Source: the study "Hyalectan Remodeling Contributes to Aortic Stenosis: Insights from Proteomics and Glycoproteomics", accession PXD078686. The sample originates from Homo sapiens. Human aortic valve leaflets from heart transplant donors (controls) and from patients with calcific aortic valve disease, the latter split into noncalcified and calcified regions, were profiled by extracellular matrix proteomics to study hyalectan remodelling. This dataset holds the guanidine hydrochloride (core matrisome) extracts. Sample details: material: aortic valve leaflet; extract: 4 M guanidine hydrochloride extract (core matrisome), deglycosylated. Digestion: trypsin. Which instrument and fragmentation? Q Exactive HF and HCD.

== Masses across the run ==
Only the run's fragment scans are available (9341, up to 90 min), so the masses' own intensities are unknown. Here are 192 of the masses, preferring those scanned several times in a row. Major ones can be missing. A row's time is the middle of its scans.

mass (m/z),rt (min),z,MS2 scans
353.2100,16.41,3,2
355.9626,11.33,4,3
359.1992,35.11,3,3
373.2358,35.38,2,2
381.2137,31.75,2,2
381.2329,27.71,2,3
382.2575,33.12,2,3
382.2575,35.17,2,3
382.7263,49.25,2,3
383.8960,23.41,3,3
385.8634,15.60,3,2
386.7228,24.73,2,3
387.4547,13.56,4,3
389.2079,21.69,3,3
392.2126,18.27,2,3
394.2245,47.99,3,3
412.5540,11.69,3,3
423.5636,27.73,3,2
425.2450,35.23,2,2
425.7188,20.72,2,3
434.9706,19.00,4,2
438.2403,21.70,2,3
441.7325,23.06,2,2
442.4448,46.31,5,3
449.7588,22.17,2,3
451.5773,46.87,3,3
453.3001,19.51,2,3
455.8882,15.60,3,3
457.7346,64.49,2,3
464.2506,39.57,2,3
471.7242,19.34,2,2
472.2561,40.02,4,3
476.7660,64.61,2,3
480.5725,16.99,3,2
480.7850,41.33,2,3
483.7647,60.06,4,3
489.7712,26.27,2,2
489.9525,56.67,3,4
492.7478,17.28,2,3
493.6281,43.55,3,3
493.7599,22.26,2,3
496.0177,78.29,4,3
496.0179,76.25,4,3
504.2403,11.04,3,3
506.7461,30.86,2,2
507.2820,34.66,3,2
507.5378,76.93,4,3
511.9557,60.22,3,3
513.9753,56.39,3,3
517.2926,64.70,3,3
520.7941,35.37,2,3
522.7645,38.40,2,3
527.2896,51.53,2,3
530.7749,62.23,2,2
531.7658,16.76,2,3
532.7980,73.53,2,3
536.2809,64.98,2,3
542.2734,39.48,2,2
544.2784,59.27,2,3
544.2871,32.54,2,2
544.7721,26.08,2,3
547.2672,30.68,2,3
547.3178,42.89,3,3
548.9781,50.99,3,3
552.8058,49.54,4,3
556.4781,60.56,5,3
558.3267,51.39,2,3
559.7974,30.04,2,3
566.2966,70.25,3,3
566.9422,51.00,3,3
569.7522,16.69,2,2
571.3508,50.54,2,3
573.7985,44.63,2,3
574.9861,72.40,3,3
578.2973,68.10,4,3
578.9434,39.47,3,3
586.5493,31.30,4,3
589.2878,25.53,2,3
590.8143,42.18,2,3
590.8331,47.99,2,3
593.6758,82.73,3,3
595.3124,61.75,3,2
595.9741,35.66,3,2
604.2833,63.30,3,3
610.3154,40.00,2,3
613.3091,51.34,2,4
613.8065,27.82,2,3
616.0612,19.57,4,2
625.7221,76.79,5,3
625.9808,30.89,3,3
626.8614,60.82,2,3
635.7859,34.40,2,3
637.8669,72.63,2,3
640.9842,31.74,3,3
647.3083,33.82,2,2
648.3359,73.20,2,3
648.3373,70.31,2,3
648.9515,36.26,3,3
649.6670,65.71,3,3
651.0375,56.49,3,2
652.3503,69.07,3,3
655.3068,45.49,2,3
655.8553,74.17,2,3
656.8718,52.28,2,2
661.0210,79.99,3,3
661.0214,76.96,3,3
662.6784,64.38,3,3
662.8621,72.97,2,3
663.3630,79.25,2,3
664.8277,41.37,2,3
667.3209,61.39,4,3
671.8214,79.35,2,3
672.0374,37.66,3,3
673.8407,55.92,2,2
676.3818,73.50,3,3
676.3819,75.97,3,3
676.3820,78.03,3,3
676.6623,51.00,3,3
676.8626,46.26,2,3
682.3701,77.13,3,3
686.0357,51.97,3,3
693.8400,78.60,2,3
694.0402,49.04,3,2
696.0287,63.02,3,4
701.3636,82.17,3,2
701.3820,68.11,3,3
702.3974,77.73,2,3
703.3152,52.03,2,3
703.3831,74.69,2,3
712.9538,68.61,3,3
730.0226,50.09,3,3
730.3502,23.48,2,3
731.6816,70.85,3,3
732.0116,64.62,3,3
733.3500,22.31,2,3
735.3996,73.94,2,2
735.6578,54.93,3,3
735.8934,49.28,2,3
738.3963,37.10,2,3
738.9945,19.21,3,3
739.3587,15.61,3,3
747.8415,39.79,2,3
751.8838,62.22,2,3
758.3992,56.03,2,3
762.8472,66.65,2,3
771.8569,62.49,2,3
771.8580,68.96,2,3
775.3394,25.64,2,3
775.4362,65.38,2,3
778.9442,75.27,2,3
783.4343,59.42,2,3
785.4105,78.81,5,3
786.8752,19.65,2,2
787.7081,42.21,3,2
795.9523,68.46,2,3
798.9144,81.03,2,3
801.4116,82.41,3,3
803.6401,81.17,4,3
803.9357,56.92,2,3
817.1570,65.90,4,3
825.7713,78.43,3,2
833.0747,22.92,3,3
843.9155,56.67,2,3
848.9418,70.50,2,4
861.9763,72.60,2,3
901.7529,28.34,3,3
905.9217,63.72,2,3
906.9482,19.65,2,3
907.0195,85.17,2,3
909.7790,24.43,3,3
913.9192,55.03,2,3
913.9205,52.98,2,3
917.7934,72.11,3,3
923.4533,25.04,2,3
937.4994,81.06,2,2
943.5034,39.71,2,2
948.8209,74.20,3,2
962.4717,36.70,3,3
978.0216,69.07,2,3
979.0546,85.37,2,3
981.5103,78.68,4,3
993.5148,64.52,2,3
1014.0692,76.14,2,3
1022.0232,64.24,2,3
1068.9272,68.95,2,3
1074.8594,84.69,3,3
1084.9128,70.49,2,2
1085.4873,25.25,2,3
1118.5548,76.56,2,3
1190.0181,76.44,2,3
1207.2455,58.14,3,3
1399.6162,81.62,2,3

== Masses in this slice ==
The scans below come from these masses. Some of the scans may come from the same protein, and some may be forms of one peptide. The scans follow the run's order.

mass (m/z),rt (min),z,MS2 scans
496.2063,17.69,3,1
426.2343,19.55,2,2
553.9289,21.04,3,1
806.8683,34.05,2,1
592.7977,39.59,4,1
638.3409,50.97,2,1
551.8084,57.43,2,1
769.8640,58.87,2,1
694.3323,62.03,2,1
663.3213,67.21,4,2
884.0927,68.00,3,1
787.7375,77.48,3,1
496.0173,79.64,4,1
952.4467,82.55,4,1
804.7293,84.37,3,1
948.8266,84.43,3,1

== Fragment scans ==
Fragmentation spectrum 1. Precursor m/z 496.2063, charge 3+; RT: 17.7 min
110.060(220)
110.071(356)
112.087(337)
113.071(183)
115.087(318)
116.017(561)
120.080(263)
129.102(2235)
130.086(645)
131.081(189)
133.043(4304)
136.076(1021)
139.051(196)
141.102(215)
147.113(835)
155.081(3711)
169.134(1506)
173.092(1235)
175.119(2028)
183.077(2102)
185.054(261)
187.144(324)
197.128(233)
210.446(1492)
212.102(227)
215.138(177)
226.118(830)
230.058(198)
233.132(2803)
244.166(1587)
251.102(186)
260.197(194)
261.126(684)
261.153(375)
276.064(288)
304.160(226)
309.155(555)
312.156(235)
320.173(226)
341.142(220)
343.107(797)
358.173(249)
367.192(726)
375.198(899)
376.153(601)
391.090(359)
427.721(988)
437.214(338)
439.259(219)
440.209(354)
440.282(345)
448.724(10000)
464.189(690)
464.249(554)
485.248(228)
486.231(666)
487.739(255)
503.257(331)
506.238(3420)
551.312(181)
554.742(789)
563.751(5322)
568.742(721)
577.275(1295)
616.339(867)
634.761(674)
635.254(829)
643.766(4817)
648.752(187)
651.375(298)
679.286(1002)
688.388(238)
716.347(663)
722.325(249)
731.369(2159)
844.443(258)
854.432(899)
Proposed peptides:
#1 EAC(+57.02)DDYRLC(+57.02)ER, probability 0.99
Assignments: 112.087 immonium R-NH3, 133.043 immonium C(cam), 136.076 immonium Y, 173.092 a2, 175.119 y1, 183.077 b2-H2O, 276.064 internal-C(+57.02)D, 304.160 y2, 320.173 internal-YR, 343.107 b3-H2O, 367.192 y5++, 391.090 internal-C(+57.02)DD, 440.209 y6-NH3++, 448.724 y6++, 464.189 y3, 506.238 y7++, 554.742 y8-H2O++, 563.751 y8++, 577.275 y4, 634.761 y9-H2O++, 635.254 y9-NH3++, 643.766 y9++, 679.286 y10++, 716.347 y5-NH3
Further peaks fit a co-eluting peptide: M(+15.99)LDLQNNK (2+, m/z 496.25): 147.113 y1, 261.126 b2, 375.198 y3, 376.153 b3, 503.257 y4, 616.339 y5, 731.369 y6

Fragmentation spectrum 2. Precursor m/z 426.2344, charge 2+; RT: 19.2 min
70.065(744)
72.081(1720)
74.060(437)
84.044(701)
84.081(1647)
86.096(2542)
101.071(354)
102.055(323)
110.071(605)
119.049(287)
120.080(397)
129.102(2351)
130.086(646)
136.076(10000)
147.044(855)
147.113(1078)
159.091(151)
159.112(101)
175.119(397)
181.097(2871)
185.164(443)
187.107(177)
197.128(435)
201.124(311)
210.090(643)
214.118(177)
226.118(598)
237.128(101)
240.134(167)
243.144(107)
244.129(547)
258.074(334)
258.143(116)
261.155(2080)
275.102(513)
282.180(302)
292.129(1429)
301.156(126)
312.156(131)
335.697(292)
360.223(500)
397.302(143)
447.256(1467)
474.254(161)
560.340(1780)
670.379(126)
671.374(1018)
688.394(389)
Proposed peptides:
#1 YQISVNK, probability 0.99
Assignments: 72.081 immonium V, 84.044 immonium Q-NH3, 84.081 immonium K-NH3, 86.096 immonium L/I, 101.071 immonium Q, 129.102 y1-H2O, 130.086 y1-NH3, 136.076 immonium Y, 147.113 y1, 159.112 internal-SV-CO, 187.107 internal-SV, 201.124 internal-IS, 214.118 internal-VN, 243.144 y2-H2O, 244.129 y2-NH3, 261.155 y2, 275.102 b2-NH3, 292.129 b2, 335.697 y6-H2O++, 360.223 y3, 447.256 y4, 560.340 y5, 671.374 y6-NH3, 688.394 y6

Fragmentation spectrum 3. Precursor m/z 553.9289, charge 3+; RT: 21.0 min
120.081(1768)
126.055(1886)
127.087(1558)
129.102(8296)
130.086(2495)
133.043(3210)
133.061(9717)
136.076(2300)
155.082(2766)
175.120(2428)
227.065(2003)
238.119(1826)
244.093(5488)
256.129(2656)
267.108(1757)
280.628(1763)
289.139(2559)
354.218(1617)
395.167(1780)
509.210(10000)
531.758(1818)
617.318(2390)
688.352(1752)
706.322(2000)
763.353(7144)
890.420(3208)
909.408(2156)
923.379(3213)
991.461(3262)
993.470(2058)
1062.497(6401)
Proposed peptides:
#1 DQPGTVATSDAHGTFR, probability 0.90
Assignments: 120.081 immonium F, 175.120 y1, 227.065 b2-NH3, 238.119 internal-PGT-H2O, 244.093 b2, 256.129 internal-PGT, 531.758 y10++, 617.318 y5, 688.352 y6, 890.420 y8, 991.461 y9, 1062.497 y10

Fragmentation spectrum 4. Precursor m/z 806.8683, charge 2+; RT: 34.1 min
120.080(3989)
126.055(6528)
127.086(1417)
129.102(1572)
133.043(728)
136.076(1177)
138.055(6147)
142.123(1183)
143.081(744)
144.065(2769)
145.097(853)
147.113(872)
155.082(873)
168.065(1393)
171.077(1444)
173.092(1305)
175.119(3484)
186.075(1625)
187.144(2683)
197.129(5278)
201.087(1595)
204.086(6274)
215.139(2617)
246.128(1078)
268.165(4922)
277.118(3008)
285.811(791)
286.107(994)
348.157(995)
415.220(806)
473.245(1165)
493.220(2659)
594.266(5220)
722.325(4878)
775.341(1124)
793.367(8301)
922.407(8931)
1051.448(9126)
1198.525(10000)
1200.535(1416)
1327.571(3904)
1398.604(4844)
Proposed peptides:
#1 LTAEFEEAQTSAC(+57.02)R, probability 0.99
Assignments: 120.080 immonium F, 133.043 immonium C(cam), 145.097 internal-TA-CO, 155.082 internal-TA-H2O, 173.092 internal-TA, 175.119 y1, 187.144 a2, 197.129 b2-H2O, 201.087 internal-AE, 215.139 b2, 268.165 b3-H2O, 277.118 internal-EF, 348.157 internal-AEF, 415.220 b4, 493.220 y4, 594.266 y5, 722.325 y6, 775.341 y7-H2O, 793.367 y7, 922.407 y8, 1051.448 y9, 1198.525 y10, 1327.571 y11, 1398.604 y12

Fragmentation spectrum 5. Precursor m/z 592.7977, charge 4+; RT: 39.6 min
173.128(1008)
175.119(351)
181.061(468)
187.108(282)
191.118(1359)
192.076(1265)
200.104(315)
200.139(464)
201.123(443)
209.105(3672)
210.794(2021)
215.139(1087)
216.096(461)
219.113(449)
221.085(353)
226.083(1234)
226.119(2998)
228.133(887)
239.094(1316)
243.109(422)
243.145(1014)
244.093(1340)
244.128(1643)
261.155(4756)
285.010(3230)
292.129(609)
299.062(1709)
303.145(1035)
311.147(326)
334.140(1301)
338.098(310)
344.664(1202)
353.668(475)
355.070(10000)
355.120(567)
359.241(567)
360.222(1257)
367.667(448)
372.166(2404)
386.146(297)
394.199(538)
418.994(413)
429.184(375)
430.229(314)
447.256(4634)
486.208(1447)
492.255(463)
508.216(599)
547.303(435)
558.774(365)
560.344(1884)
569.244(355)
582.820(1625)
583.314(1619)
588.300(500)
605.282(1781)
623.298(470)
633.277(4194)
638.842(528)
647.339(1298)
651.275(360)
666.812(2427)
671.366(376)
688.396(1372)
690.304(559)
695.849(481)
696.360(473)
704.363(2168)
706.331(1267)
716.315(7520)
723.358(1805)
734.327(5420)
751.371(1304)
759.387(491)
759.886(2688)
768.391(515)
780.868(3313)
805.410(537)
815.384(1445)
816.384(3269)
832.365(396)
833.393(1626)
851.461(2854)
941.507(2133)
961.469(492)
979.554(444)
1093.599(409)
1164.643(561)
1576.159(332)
Against scan 2, the neutral mass is about 1516.71 Da heavier. Shared peaks include that scan's y2, y3, y4, y5 and y6.
Proposed peptides:
#1 AHYGGFTVQNEANKYQISVNK, probability 0.99
Assignments: 173.128 internal-TV-CO, 187.108 internal-SV, 200.139 internal-VQ-CO, 201.123 internal-TV, 209.105 b2, 216.096 internal-NE-CO, 226.083 internal-NE-H2O, 228.133 internal-VQ, 243.109 internal-QN, 243.145 y2-H2O, 244.093 internal-NE, 244.128 y2-NH3, 261.155 y2, 292.129 internal-YQ, 360.222 y3, 367.667 b7++, 372.166 b3, 429.184 b4, 430.229 y4-NH3, 447.256 y4, 486.208 b5, 547.303 y9++, 560.344 y5, 582.820 y10++, 588.300 prec-H2O++++, 605.282 a6, 633.277 b6, 647.339 y11++, 671.366 y6-NH3, 688.396 y6, 695.849 y12-NH3++, 704.363 y12++, 706.331 a7, 716.315 b7-H2O, 734.327 b7, 759.387 y13-H2O++, 759.886 y13-NH3++, 768.391 y13++, 815.384 b8-H2O, 832.365 b15-NH3++, 833.393 b8, 851.461 y7, 979.554 y8, 1093.599 y9, 1164.643 y10

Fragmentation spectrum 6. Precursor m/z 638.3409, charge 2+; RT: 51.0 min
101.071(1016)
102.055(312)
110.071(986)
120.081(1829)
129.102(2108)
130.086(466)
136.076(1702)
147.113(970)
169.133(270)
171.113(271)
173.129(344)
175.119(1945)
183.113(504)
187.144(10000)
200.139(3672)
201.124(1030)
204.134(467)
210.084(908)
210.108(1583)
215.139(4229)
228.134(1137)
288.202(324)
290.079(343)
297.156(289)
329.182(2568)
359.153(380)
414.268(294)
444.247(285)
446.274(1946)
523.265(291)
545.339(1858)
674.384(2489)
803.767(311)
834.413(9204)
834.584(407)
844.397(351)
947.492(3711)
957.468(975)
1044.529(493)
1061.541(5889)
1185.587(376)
Proposed peptides:
#1 TLNIC(+57.02)EVGTIR, probability 0.99
Assignments: 102.055 immonium E, 175.119 y1, 187.144 a2, 200.139 internal-LN-CO, 215.139 b2, 228.134 internal-LN, 288.202 y2, 290.079 internal-C(+57.02)E, 329.182 b3, 446.274 y4, 545.339 y5, 674.384 y6, 834.413 y7, 947.492 y8, 1061.541 y9

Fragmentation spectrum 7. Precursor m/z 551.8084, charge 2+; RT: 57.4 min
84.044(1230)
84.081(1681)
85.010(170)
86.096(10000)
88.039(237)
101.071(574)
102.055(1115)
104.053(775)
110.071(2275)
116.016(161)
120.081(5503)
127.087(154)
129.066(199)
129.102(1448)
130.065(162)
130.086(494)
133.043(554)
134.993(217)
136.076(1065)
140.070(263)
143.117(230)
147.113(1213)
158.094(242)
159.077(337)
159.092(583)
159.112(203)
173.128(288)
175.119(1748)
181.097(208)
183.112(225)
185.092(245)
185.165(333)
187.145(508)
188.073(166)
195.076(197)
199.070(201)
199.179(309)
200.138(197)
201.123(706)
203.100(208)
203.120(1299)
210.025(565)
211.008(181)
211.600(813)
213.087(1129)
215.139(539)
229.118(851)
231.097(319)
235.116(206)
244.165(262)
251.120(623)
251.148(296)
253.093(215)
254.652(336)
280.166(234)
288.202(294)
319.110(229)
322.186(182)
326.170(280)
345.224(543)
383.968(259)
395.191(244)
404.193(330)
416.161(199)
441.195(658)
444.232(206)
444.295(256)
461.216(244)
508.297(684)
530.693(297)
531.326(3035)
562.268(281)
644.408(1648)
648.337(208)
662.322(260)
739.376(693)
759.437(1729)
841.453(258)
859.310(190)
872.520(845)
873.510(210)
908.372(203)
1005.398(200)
Proposed peptides:
#1 ETLDISVGLR, probability 0.99
Assignments: 84.044 immonium E-H2O, 86.096 immonium L/I, 88.039 immonium D, 102.055 a1, 158.094 y1-NH3, 173.128 internal-IS-CO, 175.119 y1, 183.112 internal-IS-H2O, 187.145 internal-TL-CO, 201.123 internal-IS, 203.100 a2, 213.087 b2-H2O, 215.139 internal-TL, 229.118 internal-LD, 231.097 b2, 288.202 y2, 326.170 b3-H2O, 345.224 y3, 441.195 b4-H2O, 444.295 y4, 531.326 y5, 644.408 y6, 759.437 y7, 872.520 y8

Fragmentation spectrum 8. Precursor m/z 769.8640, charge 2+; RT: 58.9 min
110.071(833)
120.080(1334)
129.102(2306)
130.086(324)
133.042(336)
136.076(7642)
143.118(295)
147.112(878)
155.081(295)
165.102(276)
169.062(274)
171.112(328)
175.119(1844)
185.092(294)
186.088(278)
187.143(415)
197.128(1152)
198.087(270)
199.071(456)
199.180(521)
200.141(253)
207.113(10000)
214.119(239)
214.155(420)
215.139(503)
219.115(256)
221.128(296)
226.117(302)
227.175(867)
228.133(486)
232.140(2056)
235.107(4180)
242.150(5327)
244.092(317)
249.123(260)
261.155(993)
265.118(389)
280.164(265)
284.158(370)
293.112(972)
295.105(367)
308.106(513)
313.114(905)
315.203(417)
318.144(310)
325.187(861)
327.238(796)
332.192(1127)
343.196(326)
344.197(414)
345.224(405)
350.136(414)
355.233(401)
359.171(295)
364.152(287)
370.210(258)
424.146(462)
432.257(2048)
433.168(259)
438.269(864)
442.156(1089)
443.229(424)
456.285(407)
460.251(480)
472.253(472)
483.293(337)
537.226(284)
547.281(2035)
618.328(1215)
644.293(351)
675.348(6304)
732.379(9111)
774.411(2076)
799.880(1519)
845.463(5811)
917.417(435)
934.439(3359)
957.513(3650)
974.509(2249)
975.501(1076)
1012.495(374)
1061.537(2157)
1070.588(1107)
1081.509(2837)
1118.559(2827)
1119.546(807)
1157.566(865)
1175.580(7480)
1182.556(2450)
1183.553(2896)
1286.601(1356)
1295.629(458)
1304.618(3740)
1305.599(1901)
Proposed peptides:
#1 AYEGGSELGGWSLGR, probability 0.99
Assignments: 136.076 immonium Y, 143.118 internal-LG-CO, 171.112 internal-LG, 175.119 y1, 207.113 a2, 228.133 internal-LGG, 232.140 y2, 235.107 b2, 244.092 internal-EGG, 265.118 internal-YE-CO, 293.112 internal-YE, 345.224 y3, 350.136 internal-YEG, 364.152 b3, 432.257 y4, 732.379 y7, 845.463 y8, 974.509 y9, 1061.537 y10, 1118.559 y11, 1157.566 y12-H2O, 1175.580 y12, 1286.601 y13-H2O, 1304.618 y13
Further peaks fit a co-eluting peptide: AGILTFC(+57.02)VGASQANK (2+, m/z 768.90): 147.112 y1, 242.150 b3, 261.155 y2, 332.192 y3, 355.233 b4, 456.285 b5, 460.251 y4, 547.281 y5, 774.411 y8, 934.439 y9, 1081.509 y10, 1182.556 y11

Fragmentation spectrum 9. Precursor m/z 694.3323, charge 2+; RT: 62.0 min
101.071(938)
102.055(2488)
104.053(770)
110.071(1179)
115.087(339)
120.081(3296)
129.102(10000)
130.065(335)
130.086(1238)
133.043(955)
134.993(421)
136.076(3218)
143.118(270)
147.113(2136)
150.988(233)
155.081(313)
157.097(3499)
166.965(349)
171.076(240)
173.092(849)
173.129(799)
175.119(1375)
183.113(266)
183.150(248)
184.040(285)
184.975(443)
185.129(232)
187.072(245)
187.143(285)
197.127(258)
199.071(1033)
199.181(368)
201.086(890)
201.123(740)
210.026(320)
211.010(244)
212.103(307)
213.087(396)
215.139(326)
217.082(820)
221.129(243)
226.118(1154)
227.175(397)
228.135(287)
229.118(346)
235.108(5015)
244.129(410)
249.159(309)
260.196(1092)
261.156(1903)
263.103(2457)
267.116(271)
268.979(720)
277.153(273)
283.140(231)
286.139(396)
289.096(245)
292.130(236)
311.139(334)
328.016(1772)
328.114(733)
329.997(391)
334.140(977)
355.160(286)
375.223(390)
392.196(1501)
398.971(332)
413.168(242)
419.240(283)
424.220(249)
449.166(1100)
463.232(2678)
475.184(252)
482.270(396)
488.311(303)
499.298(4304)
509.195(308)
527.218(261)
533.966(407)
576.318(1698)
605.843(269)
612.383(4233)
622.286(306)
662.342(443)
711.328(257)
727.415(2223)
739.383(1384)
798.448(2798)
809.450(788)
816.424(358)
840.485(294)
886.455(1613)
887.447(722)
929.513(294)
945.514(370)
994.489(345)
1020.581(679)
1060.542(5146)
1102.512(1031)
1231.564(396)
Proposed peptides:
#1 GVESEFYLAMNK, probability 0.99
Assignments: 102.055 immonium E, 104.053 immonium M, 120.081 immonium F, 129.102 a2, 130.086 y1-NH3, 136.076 immonium Y, 147.113 y1, 157.097 b2, 244.129 y2-NH3, 261.156 y2, 286.139 b3, 355.160 b4-H2O, 392.196 y3, 424.220 internal-FYL, 463.232 y4, 576.318 y5, 739.383 y6, 886.455 y7, 1102.512 y9, 1231.564 y10

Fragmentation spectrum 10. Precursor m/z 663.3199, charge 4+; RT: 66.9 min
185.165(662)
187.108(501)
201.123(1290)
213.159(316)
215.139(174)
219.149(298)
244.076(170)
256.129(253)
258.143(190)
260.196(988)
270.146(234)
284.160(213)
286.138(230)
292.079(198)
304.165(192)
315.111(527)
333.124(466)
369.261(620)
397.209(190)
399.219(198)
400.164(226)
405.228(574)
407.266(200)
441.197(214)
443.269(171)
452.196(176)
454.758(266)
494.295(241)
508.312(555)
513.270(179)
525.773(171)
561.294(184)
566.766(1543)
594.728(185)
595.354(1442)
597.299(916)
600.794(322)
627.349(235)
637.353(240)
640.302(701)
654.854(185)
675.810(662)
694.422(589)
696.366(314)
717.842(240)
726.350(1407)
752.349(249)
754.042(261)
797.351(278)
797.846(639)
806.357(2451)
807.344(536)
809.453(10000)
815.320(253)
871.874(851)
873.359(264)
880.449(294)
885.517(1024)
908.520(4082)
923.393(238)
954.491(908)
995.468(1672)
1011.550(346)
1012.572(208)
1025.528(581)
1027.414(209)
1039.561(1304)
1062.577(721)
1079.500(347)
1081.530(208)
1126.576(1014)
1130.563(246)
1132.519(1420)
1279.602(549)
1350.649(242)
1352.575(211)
Proposed peptides:
#1 LVRPEVDVMC(+57.02)TAFHDNEETFLK, probability 0.99
Assignments: 185.165 a2, 213.159 b2, 260.196 y2, 292.079 internal-MC(+57.02), 315.111 internal-C(+57.02)TA-H2O, 333.124 internal-C(+57.02)TA, 369.261 b3, 400.164 internal-FHD, 405.228 b7++, 407.266 y3, 441.197 internal-PEVD, 454.758 b8++, 508.312 y4, 566.766 y9++, 595.354 b5, 637.353 y5, 640.302 y10++, 675.810 y11++, 694.422 b6, 726.350 y12++, 797.351 y13-H2O++, 797.846 y13-NH3++, 806.357 y13++, 809.453 b7, 871.874 y14++, 880.449 y7, 908.520 b8, 995.468 y8, 1039.561 b9, 1132.519 y9, 1279.602 y10, 1350.649 y11
Further peaks fit a co-eluting peptide: TVTAM(+15.99)DVVYALK (2+, m/z 663.85): 201.123 b2, 494.295 y4, 954.491 y8, 1025.528 y9, 1126.576 y10

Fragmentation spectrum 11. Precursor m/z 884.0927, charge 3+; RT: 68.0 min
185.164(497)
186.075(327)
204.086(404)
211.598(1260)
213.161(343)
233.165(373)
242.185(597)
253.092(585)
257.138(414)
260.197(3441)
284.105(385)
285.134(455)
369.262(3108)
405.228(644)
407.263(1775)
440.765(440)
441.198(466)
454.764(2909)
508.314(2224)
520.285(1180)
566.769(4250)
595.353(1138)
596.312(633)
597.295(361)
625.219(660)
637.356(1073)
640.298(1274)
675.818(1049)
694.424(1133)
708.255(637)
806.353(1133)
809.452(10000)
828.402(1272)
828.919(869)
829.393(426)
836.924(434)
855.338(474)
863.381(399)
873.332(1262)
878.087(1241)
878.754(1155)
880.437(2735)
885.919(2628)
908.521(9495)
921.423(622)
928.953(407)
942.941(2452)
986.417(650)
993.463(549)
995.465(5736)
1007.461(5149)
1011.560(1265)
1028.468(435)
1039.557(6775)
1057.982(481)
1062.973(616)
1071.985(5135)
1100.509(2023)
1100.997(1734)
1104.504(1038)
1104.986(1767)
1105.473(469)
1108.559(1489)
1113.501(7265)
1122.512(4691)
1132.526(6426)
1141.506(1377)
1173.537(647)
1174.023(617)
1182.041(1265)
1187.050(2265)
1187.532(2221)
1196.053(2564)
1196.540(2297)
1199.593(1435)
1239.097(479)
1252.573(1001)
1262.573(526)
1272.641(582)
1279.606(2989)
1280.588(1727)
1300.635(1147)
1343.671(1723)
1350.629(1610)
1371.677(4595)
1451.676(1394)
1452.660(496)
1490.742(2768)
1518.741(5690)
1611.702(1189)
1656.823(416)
Same neutral mass as scan 10, at another charge. Recurring here: that scan's y8, y9, y9++, y10, y10++, y11, y11++ and y13++.
Proposed peptides:
#1 LVRPEVDVMC(+57.02)TAFHDNEETFLK, probability 0.99
Assignments: 185.164 a2, 213.161 b2, 242.185 y2-H2O, 253.092 internal-HD, 257.138 internal-FH-CO, 260.197 y2, 285.134 internal-FH, 369.262 b3, 405.228 b7++, 407.263 y3, 441.198 internal-PEVD, 454.764 b8++, 508.314 y4, 520.285 b9++, 566.769 y9++, 595.353 b5, 637.356 y5, 640.298 y10++, 675.818 y11++, 694.424 b6, 806.353 y13++, 809.452 b7, 828.402 b14++, 863.381 y14-NH3++, 878.087 prec-H2O+++, 880.437 y7, 885.919 b15++, 908.521 b8, 921.423 y15++, 942.941 b16++, 995.465 y8, 1007.461 b17++, 1011.560 a9, 1028.468 y17++, 1039.557 b9, 1062.973 b18-H2O++, 1071.985 b18++, 1113.501 b19-H2O++, 1122.512 b19++, 1132.526 y9, 1141.506 y19++, 1187.050 b20-H2O++, 1187.532 b20-NH3++, 1196.053 b20++, 1199.593 b10, 1252.573 b21++, 1262.573 y10-NH3, 1272.641 a11, 1279.606 y10, 1300.635 b11, 1350.629 y11, 1371.677 b12, 1451.676 y12, 1490.742 a13, 1518.741 b13, 1611.702 y13

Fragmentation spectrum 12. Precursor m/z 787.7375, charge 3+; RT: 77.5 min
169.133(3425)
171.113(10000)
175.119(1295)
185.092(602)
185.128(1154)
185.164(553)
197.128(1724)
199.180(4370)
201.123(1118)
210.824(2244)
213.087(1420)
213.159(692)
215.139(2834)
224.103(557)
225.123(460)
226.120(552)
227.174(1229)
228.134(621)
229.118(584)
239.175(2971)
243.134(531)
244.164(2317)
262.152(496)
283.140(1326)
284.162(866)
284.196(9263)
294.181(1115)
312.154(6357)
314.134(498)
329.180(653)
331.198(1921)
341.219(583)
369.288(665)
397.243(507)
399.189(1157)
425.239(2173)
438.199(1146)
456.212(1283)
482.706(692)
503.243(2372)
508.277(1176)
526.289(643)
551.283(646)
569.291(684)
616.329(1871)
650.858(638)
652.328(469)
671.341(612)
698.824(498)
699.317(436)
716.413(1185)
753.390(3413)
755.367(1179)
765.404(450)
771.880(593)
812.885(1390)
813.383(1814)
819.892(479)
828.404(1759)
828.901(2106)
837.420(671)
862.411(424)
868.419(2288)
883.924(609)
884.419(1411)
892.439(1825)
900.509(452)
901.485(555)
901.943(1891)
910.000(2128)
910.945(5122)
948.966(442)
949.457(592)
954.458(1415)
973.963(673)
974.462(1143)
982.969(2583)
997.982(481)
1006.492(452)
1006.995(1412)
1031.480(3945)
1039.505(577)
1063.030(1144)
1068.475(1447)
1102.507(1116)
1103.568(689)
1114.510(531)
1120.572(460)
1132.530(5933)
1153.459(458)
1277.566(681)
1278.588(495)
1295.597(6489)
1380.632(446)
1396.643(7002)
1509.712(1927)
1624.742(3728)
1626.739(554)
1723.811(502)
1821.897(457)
Proposed peptides:
#1 VALIGSPVDLTYTYDHLGDSPK, probability 0.99
Assignments: 169.133 internal-PV-CO, 171.113 b2, 185.092 internal-SP, 185.128 internal-AL, 197.128 internal-PV, 199.180 internal-LI-CO, 201.123 internal-DL-CO, 215.139 internal-LT, 227.174 internal-LI, 229.118 internal-DL, 244.164 y2, 284.162 internal-SPV, 284.196 b3, 312.154 internal-PVD, 331.198 y3, 399.189 internal-SPVD, 425.239 internal-PVDL, 503.243 y5, 526.289 internal-PVDLT, 616.329 y6, 698.824 y12++, 753.390 y7, 755.367 y13++, 812.885 y14++, 813.383 y14++ M+1, 862.411 y15++, 868.419 y8, 901.943 y16-H2O++, 910.945 y16++, 954.458 y17++, 973.963 y18-H2O++, 974.462 y18-NH3++, 982.969 y18++, 1006.995 b19-H2O++, 1031.480 y9, 1039.505 y19++, 1114.510 y10-H2O, 1132.530 y10, 1277.566 y11-H2O, 1278.588 y11-NH3, 1295.597 y11, 1396.643 y12, 1509.712 y13, 1624.742 y14, 1723.811 y15

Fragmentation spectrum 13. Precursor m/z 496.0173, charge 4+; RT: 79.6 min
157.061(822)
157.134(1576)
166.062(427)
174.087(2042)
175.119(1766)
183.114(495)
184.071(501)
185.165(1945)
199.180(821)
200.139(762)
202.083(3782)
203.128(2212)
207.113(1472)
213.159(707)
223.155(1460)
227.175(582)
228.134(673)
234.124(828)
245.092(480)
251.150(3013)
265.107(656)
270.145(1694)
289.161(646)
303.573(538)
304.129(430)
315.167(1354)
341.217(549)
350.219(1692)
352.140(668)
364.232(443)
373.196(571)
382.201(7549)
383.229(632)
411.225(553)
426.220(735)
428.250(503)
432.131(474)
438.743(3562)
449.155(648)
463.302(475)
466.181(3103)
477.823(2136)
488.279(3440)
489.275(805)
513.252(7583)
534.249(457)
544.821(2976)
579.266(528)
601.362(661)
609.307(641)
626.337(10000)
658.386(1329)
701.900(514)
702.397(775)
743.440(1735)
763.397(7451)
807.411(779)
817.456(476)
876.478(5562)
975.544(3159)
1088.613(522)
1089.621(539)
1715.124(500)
Proposed peptides:
#1 VINAINVNHEFDLLDVR, probability 0.70
Assignments: 175.119 y1, 185.165 a2, 213.159 b2, 488.279 b9++, 626.337 b11++, 975.544 b9

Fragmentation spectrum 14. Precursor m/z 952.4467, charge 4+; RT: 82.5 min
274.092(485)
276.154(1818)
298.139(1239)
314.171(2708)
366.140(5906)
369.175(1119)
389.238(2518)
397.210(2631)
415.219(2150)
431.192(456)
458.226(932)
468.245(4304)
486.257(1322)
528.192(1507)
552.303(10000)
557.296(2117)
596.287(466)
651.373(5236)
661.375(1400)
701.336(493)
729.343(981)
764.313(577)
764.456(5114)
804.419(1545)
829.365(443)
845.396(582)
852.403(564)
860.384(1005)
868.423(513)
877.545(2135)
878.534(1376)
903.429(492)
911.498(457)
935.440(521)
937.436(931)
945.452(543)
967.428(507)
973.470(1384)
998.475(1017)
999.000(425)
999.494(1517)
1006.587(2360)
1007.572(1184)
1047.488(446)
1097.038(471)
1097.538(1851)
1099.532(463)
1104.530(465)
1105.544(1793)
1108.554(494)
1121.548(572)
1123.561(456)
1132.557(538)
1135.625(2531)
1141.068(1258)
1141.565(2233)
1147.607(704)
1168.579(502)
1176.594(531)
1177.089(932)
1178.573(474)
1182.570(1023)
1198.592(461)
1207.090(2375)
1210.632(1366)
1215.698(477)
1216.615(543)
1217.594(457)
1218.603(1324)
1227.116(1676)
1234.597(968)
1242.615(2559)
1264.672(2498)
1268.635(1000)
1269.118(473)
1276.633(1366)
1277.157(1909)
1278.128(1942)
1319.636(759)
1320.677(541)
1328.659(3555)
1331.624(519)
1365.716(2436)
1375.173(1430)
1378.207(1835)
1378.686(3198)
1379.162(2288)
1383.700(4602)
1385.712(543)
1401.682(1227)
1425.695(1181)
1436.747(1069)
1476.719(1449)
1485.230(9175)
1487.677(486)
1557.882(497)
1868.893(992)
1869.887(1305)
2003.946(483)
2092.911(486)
Proposed peptides: no confident match

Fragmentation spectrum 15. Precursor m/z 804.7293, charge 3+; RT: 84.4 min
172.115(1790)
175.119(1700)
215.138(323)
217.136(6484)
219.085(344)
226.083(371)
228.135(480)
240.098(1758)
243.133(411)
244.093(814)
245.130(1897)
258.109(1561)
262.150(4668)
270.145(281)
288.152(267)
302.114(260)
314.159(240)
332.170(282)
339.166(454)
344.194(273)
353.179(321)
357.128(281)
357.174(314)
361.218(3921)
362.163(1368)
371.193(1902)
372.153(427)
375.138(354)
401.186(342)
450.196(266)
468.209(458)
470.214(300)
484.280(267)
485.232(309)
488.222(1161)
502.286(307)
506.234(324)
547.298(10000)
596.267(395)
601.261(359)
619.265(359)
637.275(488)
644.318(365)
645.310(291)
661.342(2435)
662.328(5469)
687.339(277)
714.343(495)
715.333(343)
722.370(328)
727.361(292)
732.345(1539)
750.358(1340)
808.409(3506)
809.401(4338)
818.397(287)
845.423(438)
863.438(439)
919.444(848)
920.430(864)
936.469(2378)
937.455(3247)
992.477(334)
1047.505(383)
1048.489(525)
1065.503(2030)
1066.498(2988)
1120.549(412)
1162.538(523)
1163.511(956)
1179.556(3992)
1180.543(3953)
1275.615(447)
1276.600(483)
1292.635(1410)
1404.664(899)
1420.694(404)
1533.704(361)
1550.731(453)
Proposed peptides:
#1 MLN(+0.98)TSSLLEQLNEQFNWVSR at M+2, probability 0.55
#2 MLNTSSLLEQ(+0.98)LNEQFNWVSR at M+2, probability 0.10
#3 MLNTSSLLEQLNEQFN(+0.98)WVSR at M+2, probability 0.05
#4 MLNTSSLLEQLNEQFNWVSR at M+3, probability 0.05
Assignments under the best match: 175.119 y1, 215.138 internal-LE-CO, 217.136 a2, 226.083 internal-NE-H2O, 228.135 internal-LN, 240.098 internal-EQ-H2O, 243.133 internal-LE, 244.093 internal-NE, 245.130 b2, 258.109 internal-EQ, 262.150 y2, 339.166 internal-LNE-H2O, 344.194 y3-NH3, 353.179 internal-LEQ-H2O, 357.174 internal-LNE, 361.218 y3, 371.193 internal-LEQ, 372.153 internal-NEQ, 484.280 internal-LLEQ, 485.232 internal-EQLN, 547.298 y4, 644.318 y5-NH3, 661.342 y5, 808.409 y6, 919.444 y7-NH3, 936.469 y7, 1047.505 y8-H2O, 1048.489 y8-NH3, 1065.503 y8, 1066.498 y8 M+1, 1179.556 y9, 1275.615 y10-NH3, 1292.635 y10, 1420.694 y11

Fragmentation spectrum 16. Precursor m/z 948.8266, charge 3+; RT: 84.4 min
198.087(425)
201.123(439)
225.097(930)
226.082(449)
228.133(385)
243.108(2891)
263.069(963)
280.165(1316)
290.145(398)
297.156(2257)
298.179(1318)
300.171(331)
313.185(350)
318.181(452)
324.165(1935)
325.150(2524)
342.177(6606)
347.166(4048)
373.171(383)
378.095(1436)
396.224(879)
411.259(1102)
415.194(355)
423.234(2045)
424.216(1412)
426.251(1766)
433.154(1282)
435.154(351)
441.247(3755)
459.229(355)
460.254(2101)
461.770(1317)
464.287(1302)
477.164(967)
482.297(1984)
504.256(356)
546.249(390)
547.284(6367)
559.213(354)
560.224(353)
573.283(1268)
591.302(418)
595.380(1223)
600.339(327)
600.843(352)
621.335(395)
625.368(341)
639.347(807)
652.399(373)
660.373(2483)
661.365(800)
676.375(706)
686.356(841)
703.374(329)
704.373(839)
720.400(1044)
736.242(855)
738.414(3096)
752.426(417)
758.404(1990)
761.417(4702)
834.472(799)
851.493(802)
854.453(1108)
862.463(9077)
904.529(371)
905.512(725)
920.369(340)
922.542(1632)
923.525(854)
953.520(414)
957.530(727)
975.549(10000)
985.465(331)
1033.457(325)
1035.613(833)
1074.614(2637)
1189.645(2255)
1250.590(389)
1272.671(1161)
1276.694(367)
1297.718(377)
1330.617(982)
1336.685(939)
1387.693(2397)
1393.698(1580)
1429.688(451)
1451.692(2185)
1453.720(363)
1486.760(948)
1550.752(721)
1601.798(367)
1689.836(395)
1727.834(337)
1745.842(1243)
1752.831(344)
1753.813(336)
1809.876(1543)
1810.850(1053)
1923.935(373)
Proposed peptides:
#1 QNVVPTVLALGSDVDM(+15.99)DVLTTLSLGDR, probability 0.99
Assignments: 201.123 internal-TV, 225.097 b2-H2O, 226.082 b2-NH3, 243.108 b2, 263.069 internal-DM(+15.99), 290.145 y2, 313.185 internal-NVV, 324.165 b3-H2O, 325.150 b3-NH3, 342.177 b3, 347.166 y3, 373.171 internal-LGSD, 378.095 internal-DM(+15.99)D, 411.259 internal-PTVL, 423.234 b4-H2O, 424.216 b4-NH3, 441.247 b4, 460.254 y4, 477.164 internal-DVDM(+15.99), 482.297 internal-PTVLA, 547.284 y5, 595.380 internal-PTVLAL, 621.335 b6-H2O, 639.347 b6, 660.373 y6, 720.400 b7-H2O, 738.414 b7, 761.417 y7, 834.472 b8-NH3, 851.493 b8, 862.463 y8, 904.529 b9-H2O, 905.512 b9-NH3, 922.542 b9, 957.530 y9-H2O, 975.549 y9, 1035.613 b10, 1074.614 y10, 1189.645 y11, 1272.671 y12-CH4SO, 1276.694 b13-H2O, 1336.685 y12, 1451.692 y13, 1550.752 y14, 1601.798 y15-CH4SO, 1752.831 y16, 1753.813 b17-NH3, 1809.876 y17

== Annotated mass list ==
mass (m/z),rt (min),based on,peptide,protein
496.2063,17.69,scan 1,EAC(+57.02)DDYRLC(+57.02)ER,MGP
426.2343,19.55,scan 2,YQISVNK,FGB
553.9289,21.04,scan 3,DQPGTVATSDAHGTFR,CILP2
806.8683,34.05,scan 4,LTAEFEEAQTSAC(+57.02)R,RRBP1
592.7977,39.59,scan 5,AHYGGFTVQNEANKYQISVNK,FGB
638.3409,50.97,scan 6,TLNIC(+57.02)EVGTIR,C6
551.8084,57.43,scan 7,ETLDISVGLR,FIBIN
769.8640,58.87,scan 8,AYEGGSELGGWSLGR,CPXM2
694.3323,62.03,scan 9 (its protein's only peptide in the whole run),GVESEFYLAMNK,FGF7 (rests on one peptide)
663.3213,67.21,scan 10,LVRPEVDVMC(+57.02)TAFHDNEETFLK,ALB
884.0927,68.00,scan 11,LVRPEVDVMC(+57.02)TAFHDNEETFLK,ALB
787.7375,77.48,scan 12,VALIGSPVDLTYTYDHLGDSPK,NDUFS1
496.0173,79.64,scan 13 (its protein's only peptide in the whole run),VINAINVNHEFDLLDVR (uncertain),"MGAT3, if the peptide is right (rests on one peptide)"
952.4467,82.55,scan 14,unlabelled,-
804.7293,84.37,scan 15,MLN(+0.98)TSSLLEQLNEQFNWVSR at M+2 (uncertain),"CLU, if the peptide is right"
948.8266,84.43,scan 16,QNVVPTVLALGSDVDM(+15.99)DVLTTLSLGDR,COL6A2

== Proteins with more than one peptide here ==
- Scans 2 and 5: 2 peptides of Fibrinogen beta chain (FGB, P02675). These scans cover residues 354-374 of its 491 residues.